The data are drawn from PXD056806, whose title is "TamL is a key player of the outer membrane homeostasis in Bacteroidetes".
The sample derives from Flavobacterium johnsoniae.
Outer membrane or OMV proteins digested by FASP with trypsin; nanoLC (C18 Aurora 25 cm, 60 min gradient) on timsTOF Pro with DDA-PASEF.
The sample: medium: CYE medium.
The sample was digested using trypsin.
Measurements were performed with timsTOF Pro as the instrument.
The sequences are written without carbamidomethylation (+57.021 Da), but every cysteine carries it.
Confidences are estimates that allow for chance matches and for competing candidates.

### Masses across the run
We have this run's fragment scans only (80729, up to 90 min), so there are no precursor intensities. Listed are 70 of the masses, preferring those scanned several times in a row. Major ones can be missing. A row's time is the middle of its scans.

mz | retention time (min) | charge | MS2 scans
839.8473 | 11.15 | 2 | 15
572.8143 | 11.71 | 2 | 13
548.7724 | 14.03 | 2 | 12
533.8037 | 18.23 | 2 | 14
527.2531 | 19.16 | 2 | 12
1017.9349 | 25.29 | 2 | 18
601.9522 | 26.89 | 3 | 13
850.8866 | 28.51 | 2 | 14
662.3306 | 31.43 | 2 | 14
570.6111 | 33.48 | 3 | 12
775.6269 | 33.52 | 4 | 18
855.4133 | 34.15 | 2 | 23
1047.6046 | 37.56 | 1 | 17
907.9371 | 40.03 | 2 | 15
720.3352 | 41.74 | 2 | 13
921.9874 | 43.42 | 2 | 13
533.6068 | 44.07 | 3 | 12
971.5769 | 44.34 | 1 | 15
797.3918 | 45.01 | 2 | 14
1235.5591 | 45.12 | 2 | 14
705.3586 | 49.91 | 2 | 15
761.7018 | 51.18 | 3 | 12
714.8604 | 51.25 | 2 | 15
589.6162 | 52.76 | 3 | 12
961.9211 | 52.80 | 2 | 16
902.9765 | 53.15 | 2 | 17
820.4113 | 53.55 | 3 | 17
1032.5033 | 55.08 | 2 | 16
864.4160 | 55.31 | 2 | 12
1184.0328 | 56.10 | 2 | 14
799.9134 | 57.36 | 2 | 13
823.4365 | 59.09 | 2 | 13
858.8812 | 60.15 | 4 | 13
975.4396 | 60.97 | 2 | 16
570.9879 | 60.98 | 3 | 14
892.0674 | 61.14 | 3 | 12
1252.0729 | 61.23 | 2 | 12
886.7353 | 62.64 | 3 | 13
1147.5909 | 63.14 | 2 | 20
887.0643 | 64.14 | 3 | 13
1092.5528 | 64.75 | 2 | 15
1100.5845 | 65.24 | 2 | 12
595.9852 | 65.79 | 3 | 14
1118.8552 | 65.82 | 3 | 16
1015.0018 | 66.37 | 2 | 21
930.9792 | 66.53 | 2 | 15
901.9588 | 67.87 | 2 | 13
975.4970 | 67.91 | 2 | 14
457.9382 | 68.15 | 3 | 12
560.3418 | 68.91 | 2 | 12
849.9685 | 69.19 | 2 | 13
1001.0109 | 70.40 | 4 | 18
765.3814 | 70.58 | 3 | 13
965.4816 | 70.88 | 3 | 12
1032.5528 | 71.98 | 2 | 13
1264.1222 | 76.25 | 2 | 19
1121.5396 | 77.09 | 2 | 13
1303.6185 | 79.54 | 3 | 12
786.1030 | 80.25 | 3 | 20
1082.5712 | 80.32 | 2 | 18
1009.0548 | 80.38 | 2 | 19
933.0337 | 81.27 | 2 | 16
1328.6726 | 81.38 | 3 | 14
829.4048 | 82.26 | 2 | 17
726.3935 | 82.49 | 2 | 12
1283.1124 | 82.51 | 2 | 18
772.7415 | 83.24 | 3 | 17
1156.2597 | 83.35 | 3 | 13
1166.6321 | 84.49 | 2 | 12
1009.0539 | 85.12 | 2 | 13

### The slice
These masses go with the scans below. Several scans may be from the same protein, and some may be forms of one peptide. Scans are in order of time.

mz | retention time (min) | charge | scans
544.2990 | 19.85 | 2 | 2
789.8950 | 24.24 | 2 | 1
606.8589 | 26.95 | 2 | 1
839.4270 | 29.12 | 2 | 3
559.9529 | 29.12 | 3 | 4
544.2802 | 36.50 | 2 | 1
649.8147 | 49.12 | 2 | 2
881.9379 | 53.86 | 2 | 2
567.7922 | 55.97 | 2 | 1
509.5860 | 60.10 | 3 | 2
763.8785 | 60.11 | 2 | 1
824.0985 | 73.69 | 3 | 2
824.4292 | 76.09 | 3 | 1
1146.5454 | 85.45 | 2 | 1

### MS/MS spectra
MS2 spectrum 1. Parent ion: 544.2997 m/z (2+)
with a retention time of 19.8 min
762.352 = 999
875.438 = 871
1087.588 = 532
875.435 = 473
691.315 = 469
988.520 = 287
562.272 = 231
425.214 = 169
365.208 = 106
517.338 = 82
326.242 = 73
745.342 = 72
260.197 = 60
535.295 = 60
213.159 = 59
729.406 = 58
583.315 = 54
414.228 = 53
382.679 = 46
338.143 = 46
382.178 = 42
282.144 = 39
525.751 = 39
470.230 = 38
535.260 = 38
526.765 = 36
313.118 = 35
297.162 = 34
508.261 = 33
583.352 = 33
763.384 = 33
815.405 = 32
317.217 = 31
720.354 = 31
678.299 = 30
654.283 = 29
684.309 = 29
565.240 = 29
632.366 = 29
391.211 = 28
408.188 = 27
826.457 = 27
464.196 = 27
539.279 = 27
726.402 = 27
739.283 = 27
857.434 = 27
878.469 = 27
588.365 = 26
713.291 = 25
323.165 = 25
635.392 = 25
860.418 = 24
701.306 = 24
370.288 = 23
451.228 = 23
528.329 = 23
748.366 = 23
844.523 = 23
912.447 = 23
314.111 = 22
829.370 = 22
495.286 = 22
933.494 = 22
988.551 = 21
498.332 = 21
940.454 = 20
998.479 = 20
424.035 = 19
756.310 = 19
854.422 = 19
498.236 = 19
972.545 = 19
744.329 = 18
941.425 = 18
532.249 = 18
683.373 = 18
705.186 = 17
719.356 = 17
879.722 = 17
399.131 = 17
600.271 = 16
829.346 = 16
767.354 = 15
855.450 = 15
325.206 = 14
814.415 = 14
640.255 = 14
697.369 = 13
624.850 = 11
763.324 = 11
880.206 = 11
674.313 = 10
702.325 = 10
Leading candidate: VIIAEHYSR (prob. 0.99)
Source protein: Branched-chain-amino-acid aminotransferase (Fjoh_4770, A5FAK5)
Peak annotations: 213.159 b2, 326.242 b3, 338.143 int AEH, 408.188 y3-NH3, 425.214 y3, 451.228 int IAEH, 535.295 precursor-H2O++, 562.272 y4, 691.315 y5, 762.352 y6, 857.434 y7-H2O, 875.438 y7, 988.520 y8, 1087.588 precursor

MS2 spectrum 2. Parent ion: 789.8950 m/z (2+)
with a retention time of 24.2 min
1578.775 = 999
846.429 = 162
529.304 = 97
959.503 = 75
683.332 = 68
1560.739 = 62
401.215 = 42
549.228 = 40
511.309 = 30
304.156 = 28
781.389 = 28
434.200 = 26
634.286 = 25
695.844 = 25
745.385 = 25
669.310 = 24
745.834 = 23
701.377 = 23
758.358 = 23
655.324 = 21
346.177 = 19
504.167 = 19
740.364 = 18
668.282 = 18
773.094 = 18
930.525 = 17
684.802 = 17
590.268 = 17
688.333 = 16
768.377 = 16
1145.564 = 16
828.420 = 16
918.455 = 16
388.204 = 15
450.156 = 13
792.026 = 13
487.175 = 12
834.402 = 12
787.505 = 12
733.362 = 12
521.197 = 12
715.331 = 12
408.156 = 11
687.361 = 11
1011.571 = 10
Leading candidate: VNGYDAITTDKPER (prob. 0.99)
Source protein: Large ribosomal subunit protein uL2 (rplB, A5FMZ7)
Peak annotations: 304.156 y2, 401.215 y3, 434.200 b4, 529.304 y4, 549.228 b5, 683.332 y12++, 715.331 b7-H2O, 733.362 b7, 740.364 y13++, 745.385 y6, 781.389 precursor-NH3++, 828.420 y7-H2O, 834.402 b8, 846.429 y7, 959.503 y8, 1145.564 y10, 1578.775 precursor

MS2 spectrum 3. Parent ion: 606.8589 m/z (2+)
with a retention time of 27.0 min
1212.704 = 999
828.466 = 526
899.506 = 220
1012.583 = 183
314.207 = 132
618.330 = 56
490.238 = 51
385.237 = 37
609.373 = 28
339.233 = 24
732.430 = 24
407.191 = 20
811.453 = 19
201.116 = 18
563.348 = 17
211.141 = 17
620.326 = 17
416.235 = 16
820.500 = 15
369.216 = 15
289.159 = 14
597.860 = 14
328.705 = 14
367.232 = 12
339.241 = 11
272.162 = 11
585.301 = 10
Leading candidate: SLIAPIKNSGGR (prob. 0.99)
Source protein: Large ribosomal subunit protein uL2 (rplB, A5FMZ7)
Peak annotations: 289.159 y3, 314.207 b3, 367.232 b4-H2O, 385.237 b4, 490.238 y5, 563.348 y11++, 597.860 precursor-H2O++, 618.330 y6, 811.453 y8-NH3, 820.500 b8-NH3, 828.466 y8, 899.506 y9, 1012.583 y10, 1212.704 precursor

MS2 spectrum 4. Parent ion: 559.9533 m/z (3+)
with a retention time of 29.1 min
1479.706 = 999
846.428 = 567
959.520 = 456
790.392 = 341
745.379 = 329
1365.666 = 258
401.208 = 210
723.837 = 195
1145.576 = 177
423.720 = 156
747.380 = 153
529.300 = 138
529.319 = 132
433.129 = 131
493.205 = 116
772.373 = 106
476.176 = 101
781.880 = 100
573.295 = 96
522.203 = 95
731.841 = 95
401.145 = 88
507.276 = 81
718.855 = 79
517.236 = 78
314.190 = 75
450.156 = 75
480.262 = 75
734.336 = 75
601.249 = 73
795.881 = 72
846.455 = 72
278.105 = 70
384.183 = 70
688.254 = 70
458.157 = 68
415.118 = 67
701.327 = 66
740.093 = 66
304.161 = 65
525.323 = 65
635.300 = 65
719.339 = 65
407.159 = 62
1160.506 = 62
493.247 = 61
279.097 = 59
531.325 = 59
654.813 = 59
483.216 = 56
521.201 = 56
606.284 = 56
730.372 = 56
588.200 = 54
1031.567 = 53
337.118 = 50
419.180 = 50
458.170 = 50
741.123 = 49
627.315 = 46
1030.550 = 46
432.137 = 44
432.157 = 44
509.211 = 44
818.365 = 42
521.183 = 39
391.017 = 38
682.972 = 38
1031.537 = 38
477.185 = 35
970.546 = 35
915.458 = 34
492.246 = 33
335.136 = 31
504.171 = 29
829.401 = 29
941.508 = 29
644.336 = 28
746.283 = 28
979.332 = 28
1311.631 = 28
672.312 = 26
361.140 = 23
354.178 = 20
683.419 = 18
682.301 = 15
Against scan 2, this peptide measures about 99.06 Da heavier. Shared peaks include that scan's y2, y3, y4, y6, y7, y8 and y10.
Leading candidate: VVNGYDAITTDKPER (prob. 0.99)
Source protein: Large ribosomal subunit protein uL2 (rplB, A5FMZ7)
Peak annotations: 279.097 int YD, 304.161 y2, 335.136 int NGY, 384.183 y3-NH3, 401.208 y3, 407.159 int GYDA, 423.720 y7++, 480.262 y8++, 529.300 y4, 573.295 y10++, 627.315 y5-NH3, 644.336 y5, 654.813 y11++, 701.327 b7-H2O, 719.339 b7, 731.841 y13-NH3++, 745.379 y6, 829.401 y7-NH3, 846.428 y7, 915.458 b9-H2O, 941.508 y8-H2O, 959.520 y8, 1030.550 y9, 1145.576 y10, 1365.666 y12, 1479.706 y13

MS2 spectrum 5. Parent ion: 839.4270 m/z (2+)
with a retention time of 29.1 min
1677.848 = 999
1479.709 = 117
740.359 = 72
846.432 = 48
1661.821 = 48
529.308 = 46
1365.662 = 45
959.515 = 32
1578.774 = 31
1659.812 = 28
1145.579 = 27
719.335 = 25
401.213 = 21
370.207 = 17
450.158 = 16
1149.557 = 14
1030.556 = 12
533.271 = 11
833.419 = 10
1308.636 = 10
The same neutral mass as scan 4, at another charge and at about the same time. The peaks in common include that scan's y3, y4, y7, y8, y9, y10, y12 and y13.
Leading candidate: VVNGYDAITTDKPER (prob. 0.99)
Source protein: Large ribosomal subunit protein uL2 (rplB, A5FMZ7)
Peak annotations: 370.207 b4, 401.213 y3, 450.158 int NGYD, 529.308 y4, 533.271 b5, 719.335 b7, 740.359 y13++, 846.432 y7, 959.515 y8, 1030.556 y9, 1145.579 y10, 1308.636 y11, 1365.662 y12, 1479.709 y13, 1578.774 y14, 1677.848 precursor

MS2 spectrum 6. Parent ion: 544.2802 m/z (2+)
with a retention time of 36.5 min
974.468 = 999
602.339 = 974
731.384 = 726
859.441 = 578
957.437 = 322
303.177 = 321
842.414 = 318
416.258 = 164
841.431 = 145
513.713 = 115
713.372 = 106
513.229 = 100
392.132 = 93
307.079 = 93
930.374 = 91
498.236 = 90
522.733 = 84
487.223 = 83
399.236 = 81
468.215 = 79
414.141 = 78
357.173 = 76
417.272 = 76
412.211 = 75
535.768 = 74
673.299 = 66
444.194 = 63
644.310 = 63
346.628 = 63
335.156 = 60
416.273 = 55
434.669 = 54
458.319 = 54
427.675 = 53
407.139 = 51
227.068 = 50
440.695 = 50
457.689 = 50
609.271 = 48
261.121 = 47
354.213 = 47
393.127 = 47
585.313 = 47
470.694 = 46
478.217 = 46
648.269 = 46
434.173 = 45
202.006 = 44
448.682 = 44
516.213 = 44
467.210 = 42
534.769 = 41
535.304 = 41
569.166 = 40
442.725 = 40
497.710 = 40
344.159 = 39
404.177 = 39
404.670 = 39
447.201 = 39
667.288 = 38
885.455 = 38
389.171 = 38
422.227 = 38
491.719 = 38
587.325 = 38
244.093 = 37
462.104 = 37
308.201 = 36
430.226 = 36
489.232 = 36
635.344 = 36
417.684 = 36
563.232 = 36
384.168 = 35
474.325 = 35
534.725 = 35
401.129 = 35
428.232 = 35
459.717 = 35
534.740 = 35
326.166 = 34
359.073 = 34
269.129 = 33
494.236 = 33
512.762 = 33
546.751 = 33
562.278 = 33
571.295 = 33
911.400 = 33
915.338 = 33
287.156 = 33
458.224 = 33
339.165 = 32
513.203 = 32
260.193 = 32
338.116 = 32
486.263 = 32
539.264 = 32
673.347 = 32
Leading candidate: IDQEWIQR (prob. 0.99)
Source protein: Branched-chain-amino-acid aminotransferase (Fjoh_4770, A5FAK5)
Peak annotations: 244.093 int DQ, 303.177 y2, 339.165 b3-H2O, 357.173 b3, 399.236 y3-NH3, 416.258 y3, 428.232 int WIQ, 430.226 y6++, 535.768 precursor-NH3++, 585.313 y4-NH3, 602.339 y4, 713.372 y5-H2O, 731.384 y5, 841.431 y6-H2O, 842.414 y6-NH3, 859.441 y6, 957.437 y7-NH3, 974.468 y7

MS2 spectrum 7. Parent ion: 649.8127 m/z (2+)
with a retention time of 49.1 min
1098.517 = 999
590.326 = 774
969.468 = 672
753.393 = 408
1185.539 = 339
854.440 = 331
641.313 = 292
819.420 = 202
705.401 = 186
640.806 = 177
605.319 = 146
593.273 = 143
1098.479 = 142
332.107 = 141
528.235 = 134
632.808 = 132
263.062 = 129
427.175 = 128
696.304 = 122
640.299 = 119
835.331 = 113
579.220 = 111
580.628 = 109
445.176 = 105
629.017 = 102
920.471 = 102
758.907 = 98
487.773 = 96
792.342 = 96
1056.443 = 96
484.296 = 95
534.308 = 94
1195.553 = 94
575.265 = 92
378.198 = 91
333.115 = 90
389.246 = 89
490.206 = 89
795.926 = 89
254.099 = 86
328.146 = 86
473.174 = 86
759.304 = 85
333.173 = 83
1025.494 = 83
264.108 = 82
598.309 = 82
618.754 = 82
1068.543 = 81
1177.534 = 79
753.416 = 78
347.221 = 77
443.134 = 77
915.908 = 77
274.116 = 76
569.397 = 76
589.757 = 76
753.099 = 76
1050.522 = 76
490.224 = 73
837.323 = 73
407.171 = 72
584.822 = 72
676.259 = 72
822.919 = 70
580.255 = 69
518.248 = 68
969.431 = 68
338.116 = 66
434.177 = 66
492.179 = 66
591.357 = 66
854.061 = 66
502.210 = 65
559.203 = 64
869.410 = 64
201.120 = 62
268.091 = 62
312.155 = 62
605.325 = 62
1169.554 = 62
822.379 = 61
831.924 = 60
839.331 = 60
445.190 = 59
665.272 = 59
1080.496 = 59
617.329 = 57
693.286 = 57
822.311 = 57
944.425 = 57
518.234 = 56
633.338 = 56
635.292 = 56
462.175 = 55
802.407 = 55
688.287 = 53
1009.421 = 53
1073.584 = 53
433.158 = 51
Leading candidate: LSEDTYGWTVK (prob. 0.99)
Source protein: Branched-chain-amino-acid aminotransferase (Fjoh_4770, A5FAK5)
Peak annotations: 201.120 b2, 312.155 b3-H2O, 332.107 int SED, 407.171 int YGW, 427.175 b4-H2O, 433.158 int SEDT, 445.190 b4, 528.235 b5-H2O, 590.326 y5, 593.273 y10++, 640.806 precursor-H2O++, 641.313 precursor-NH3++, 753.393 y6, 854.440 y7, 969.468 y8, 1080.496 y9-H2O, 1098.517 y9, 1185.539 y10

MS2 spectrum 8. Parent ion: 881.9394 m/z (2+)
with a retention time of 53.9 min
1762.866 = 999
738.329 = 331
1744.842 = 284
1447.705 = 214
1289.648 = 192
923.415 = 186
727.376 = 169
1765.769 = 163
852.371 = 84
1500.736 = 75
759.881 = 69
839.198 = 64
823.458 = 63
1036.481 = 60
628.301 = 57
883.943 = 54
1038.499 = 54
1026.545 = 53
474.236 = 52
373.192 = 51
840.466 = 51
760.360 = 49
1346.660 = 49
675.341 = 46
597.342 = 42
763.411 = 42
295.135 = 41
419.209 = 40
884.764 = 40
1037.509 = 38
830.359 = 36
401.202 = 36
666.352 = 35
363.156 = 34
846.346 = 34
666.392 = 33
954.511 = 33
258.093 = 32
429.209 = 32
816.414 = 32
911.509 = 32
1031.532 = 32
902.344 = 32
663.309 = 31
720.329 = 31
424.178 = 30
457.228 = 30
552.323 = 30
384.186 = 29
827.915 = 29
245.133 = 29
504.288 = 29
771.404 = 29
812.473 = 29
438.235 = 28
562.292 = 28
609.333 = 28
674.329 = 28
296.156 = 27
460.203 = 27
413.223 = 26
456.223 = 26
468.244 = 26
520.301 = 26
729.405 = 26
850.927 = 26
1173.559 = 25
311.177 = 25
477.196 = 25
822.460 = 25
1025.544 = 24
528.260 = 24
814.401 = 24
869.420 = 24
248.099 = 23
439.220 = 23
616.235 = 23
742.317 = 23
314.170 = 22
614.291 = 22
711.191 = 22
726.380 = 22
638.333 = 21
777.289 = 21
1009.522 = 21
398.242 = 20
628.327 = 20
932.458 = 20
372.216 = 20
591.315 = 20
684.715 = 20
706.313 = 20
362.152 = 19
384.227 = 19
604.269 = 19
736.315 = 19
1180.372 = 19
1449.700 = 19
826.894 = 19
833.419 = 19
Leading candidate: MIATGPGVIANPSDEYK (prob. 0.99)
Source protein: Branched-chain-amino-acid aminotransferase (Fjoh_4770, A5FAK5)
Peak annotations: 245.133 b2, 398.242 int VIAN, 439.220 y3, 456.223 b5-H2O, 474.236 b5, 628.301 b7, 720.329 y6-H2O, 727.376 b8, 738.329 y6, 759.881 y15++, 812.473 a9, 816.414 y16++, 822.460 b9-H2O, 840.466 b9, 852.371 y7, 911.509 b10, 923.415 y8, 1025.544 b11, 1036.481 y9, 1289.648 y12, 1346.660 y13, 1447.705 y14, 1500.736 y15-H2O, 1762.866 precursor

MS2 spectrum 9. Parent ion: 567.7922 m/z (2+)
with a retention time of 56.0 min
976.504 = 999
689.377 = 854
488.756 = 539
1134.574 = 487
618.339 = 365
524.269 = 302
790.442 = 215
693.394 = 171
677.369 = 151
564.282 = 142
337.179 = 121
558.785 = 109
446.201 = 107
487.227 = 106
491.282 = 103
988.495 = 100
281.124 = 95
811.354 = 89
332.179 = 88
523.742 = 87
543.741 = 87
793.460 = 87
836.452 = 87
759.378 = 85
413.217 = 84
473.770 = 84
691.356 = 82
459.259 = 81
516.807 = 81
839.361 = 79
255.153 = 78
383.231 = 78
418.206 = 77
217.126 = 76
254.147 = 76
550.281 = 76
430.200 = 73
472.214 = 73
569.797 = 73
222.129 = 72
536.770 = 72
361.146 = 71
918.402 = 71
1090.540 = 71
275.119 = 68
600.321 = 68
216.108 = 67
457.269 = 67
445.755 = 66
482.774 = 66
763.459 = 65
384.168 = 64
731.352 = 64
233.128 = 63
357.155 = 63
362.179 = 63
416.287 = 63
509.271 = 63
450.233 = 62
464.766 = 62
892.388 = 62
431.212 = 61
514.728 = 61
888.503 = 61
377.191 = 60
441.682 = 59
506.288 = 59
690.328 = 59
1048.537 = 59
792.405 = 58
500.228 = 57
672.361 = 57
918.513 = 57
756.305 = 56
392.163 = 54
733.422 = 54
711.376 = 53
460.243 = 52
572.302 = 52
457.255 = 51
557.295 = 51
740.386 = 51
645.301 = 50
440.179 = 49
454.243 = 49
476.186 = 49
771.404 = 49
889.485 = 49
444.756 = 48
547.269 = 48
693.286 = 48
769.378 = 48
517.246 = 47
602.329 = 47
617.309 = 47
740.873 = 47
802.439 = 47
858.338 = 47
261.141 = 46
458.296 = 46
Leading candidate: SAGT[Dehydrated]FAQLMAR (prob. 0.90)
Source protein: Large ribosomal subunit protein uL2 (rplB, A5FMZ7)
Peak annotations: 281.124 b4-H2O, 377.191 y3, 418.206 a5, 446.201 b5, 460.243 y8++, 488.756 y9++, 517.246 b6, 524.269 y10++, 558.785 precursor-H2O++, 617.309 a7, 618.339 y5, 645.301 b7, 672.361 y6-NH3, 689.377 y6, 740.386 b8-H2O, 836.452 y7, 976.504 y9, 1134.574 precursor

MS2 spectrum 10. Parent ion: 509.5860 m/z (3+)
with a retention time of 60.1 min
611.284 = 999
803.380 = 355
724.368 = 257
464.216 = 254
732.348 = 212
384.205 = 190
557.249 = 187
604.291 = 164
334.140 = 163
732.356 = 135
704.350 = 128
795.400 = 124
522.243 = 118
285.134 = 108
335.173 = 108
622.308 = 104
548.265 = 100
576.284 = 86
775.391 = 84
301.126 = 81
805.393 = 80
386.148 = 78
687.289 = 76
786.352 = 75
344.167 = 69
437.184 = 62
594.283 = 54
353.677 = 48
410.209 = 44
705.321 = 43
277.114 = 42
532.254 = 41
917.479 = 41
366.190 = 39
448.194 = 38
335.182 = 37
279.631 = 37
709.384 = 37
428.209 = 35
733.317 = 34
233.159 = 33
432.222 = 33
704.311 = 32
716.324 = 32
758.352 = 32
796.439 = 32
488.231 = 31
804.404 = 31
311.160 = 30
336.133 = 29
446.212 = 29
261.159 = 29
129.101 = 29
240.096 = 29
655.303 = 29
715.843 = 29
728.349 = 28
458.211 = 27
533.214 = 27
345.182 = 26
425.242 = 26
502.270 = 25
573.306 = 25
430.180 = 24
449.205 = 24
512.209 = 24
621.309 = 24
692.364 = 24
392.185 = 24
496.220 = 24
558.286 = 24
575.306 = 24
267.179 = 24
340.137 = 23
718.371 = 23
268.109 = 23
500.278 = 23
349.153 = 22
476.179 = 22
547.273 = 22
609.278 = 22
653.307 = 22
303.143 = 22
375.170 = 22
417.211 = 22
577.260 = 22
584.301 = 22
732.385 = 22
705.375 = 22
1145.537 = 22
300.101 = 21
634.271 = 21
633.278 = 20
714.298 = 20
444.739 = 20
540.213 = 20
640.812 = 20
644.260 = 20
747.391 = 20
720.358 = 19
Leading candidate: VFHYGQAIFEGMK (prob. 0.99)
Source protein: Branched-chain-amino-acid aminotransferase (Fjoh_4770, A5FAK5)
Peak annotations: 129.101 y1-H2O, 261.159 int IF, 285.134 int FH, 334.140 int FEG, 335.173 y3, 353.677 y6-H2O++, 366.190 b3-H2O, 384.205 b3, 446.212 y4-H2O, 448.194 int FHY, 464.216 y4, 547.273 b4, 604.291 b5, 611.284 y5, 640.812 y11++, 704.350 a6, 724.368 y6, 732.348 b6, 775.391 a7, 786.352 b7-NH3, 795.400 y7, 803.380 b7

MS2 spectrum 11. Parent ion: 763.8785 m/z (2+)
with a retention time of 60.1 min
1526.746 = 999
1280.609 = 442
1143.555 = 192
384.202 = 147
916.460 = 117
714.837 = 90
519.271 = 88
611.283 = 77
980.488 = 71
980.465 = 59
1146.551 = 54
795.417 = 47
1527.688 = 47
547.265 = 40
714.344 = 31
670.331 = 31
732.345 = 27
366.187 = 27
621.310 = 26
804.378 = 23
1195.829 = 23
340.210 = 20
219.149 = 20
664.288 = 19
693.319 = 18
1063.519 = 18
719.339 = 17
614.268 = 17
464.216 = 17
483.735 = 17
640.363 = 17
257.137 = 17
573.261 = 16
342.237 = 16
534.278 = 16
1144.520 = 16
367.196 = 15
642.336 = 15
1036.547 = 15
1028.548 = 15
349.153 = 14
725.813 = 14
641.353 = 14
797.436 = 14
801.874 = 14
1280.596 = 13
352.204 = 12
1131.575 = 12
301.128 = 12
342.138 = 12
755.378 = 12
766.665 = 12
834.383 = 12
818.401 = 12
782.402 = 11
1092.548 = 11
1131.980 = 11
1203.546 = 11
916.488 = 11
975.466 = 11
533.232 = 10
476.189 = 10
The same neutral mass as scan 10, in a different charge state and at about the same time. The peaks in common include that scan's b3, b4, b6, y4, y5 and y7.
Leading candidate: VFHYGQAIFEGMK (prob. 0.99)
Source protein: Branched-chain-amino-acid aminotransferase (Fjoh_4770, A5FAK5)
Peak annotations: 219.149 a2, 366.187 b3-H2O, 384.202 b3, 464.216 y4, 519.271 a4, 547.265 b4, 611.283 y5, 714.344 y12++, 732.345 b6, 795.417 y7, 916.460 b8, 980.488 y9, 1063.519 b9, 1143.555 y10, 1280.609 y11, 1526.746 precursor

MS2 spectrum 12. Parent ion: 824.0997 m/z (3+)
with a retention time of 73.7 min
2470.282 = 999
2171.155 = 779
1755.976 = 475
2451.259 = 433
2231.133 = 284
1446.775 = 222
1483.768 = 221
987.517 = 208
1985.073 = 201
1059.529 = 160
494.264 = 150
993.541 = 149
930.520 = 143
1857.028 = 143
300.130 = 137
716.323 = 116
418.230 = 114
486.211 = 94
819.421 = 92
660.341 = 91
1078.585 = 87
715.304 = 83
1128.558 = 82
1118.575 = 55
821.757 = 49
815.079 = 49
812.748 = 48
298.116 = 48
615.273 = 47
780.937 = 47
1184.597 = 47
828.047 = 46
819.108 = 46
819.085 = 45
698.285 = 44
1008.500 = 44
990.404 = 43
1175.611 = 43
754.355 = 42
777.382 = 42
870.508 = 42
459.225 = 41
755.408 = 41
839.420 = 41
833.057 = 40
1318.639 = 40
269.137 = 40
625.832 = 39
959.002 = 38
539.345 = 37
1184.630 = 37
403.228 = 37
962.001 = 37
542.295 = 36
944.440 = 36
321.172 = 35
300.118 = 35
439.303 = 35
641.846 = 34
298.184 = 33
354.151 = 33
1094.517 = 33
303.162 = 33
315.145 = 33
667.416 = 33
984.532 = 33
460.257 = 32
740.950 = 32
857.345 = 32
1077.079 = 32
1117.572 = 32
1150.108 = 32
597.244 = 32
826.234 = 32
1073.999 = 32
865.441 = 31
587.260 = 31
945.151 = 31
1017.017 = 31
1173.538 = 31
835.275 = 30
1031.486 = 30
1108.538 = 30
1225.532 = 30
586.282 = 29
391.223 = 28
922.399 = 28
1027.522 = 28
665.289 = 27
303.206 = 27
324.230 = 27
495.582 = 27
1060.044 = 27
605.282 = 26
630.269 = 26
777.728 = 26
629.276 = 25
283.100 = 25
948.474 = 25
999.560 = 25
Leading candidate: NGQWQTPVIKPYAPILMDPSSK (prob. 0.90)
Source protein: Branched-chain-amino-acid aminotransferase (Fjoh_4770, A5FAK5)
Peak annotations: 283.100 b3-NH3, 300.118 int DPS, 300.130 b3, 303.162 y3-H2O, 321.172 y3, 324.230 int PIL, 418.230 y4, 460.257 int KPYA, 486.211 b4, 494.264 y9++, 542.295 int PYAPI, 597.244 b5-NH3, 698.285 b6-NH3, 715.304 b6, 777.382 y7, 984.532 y18-NH3++, 987.517 y9, 1077.079 y19-H2O++, 1150.108 y20++, 1446.775 y13, 1483.768 b13, 1755.976 y16, 1857.028 y17, 1985.073 y18, 2171.155 y19, 2470.282 precursor

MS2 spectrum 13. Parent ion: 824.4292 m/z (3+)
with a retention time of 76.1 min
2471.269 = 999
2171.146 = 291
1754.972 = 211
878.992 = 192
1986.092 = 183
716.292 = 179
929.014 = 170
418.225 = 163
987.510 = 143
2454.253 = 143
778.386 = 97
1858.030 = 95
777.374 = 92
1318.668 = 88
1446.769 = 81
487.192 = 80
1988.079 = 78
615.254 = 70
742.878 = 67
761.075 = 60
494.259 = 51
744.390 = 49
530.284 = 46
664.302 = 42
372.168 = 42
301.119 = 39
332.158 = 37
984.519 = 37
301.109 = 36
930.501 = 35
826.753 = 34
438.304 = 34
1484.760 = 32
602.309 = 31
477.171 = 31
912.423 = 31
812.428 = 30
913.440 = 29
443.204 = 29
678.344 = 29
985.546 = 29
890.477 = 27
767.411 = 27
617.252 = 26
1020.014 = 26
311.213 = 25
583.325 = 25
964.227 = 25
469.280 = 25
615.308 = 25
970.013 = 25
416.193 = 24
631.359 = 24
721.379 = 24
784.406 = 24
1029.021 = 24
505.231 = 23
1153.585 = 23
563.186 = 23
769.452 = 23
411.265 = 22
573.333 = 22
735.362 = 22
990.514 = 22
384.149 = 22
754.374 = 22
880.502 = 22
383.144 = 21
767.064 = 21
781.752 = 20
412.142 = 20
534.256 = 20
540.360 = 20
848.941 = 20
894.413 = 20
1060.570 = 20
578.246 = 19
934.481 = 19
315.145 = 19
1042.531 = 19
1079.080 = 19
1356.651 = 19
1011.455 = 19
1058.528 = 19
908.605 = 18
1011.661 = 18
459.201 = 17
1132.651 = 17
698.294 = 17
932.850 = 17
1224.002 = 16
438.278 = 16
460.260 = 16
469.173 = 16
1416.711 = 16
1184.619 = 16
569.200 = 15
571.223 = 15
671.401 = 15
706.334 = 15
Compared with scan 12, the neutral mass is about 0.99 Da heavier. The peaks in common include scan 12's y4, y7, y9, y9++, y13 and y19. Shifted by that mass: scan 12's b3 to 301.119, b4 to 487.192, b6 to 716.292, b13 to 1484.760.
Leading candidate: N[Deamidated]GQWQTPVIKPYAPILMDPSSK (prob. 0.95)
Source protein: Branched-chain-amino-acid aminotransferase (Fjoh_4770, A5FAK5)
Peak annotations: 301.119 b3, 332.158 int PYA, 372.168 int GQW, 416.193 int WQT, 418.225 y4, 438.304 int PVIK, 443.204 int QWQ, 459.201 a4, 487.192 b4, 494.259 y9++, 602.309 y11-H2O++, 615.254 b5, 664.302 y6, 698.294 b6-H2O, 716.292 b6, 742.878 b13++, 777.374 y7, 890.477 y8, 894.413 b8-H2O, 912.423 b8, 929.014 y17++, 970.013 b17++, 984.519 y18-NH3++, 987.510 y9, 1153.585 b10, 1318.668 y12, 1446.769 y13, 1484.760 b13, 2171.146 y19, 2471.269 precursor

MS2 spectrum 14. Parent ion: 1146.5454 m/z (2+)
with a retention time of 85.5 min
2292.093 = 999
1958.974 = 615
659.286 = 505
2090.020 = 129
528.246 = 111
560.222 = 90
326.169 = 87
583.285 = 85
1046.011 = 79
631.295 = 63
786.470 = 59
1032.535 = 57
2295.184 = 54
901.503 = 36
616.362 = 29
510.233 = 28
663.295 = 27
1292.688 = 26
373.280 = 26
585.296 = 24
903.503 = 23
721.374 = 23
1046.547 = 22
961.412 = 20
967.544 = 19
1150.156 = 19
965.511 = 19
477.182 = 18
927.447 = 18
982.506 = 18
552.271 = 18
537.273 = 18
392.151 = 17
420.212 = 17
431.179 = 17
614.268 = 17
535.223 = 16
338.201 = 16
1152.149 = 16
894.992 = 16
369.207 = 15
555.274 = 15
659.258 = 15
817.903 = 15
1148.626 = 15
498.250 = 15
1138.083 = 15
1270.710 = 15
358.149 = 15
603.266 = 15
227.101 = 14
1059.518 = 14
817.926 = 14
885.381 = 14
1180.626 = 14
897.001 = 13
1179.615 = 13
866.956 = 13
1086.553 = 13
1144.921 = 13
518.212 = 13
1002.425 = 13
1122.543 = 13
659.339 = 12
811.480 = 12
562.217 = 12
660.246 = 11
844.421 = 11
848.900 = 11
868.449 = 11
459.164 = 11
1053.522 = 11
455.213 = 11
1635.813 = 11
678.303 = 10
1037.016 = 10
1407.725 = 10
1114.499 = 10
Leading candidate: MAMPEVPEDIFMDGLNELLK (prob. 0.99)
Source protein: Branched-chain-amino-acid aminotransferase (Fjoh_4770, A5FAK5)
Peak annotations: 227.101 int PE, 326.169 int PEV, 373.280 y3, 431.179 b4, 455.213 int EVPE, 560.222 b5, 616.362 y5, 631.295 a6, 659.286 b6, 786.470 y7, 866.956 y15++, 885.381 b8, 901.503 y8, 1032.535 y9, 1037.016 y18-NH3++, 1179.615 y10, 1180.626 y10 iso1, 1292.688 y11, 1407.725 y12, 1958.974 y17, 2090.020 y18, 2292.093 precursor

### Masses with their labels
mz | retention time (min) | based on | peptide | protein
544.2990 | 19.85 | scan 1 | VIIAEHYSR | Branched-chain-amino-acid aminotransferase (A5FAK5)
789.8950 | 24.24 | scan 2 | VNGYDAITTDKPER | rplB
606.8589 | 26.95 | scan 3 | SLIAPIKNSGGR | rplB
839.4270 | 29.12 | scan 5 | VVNGYDAITTDKPER | rplB
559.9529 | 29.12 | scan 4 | VVNGYDAITTDKPER | rplB
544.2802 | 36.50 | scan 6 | IDQEWIQR | Branched-chain-amino-acid aminotransferase (A5FAK5)
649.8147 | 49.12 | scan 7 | LSEDTYGWTVK | Branched-chain-amino-acid aminotransferase (A5FAK5)
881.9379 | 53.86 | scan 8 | MIATGPGVIANPSDEYK | Branched-chain-amino-acid aminotransferase (A5FAK5)
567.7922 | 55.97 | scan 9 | SAGT[Dehydrated]FAQLMAR | rplB
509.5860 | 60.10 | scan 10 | VFHYGQAIFEGMK | Branched-chain-amino-acid aminotransferase (A5FAK5)
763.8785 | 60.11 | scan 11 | VFHYGQAIFEGMK | Branched-chain-amino-acid aminotransferase (A5FAK5)
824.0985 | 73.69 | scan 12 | NGQWQTPVIKPYAPILMDPSSK | Branched-chain-amino-acid aminotransferase (A5FAK5)
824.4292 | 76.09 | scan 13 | N[Deamidated]GQWQTPVIKPYAPILMDPSSK | Branched-chain-amino-acid aminotransferase (A5FAK5)
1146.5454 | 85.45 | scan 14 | MAMPEVPEDIFMDGLNELLK | Branched-chain-amino-acid aminotransferase (A5FAK5)

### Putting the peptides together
- Scans 1, 6, 7, 8, 10, 11, 12, 13 and 14: 7 peptides of Branched-chain-amino-acid aminotransferase (Fjoh_4770, A5FAK5). These scans cover residues 44-78, 106-133, 145-161, 179-187 and 344-354 of its 356 residues.
- Scans 2, 3, 4, 5 and 9: 4 peptides of Large ribosomal subunit protein uL2 (rplB, A5FMZ7). These scans cover residues 17-43 and 157-167 of its 274 residues.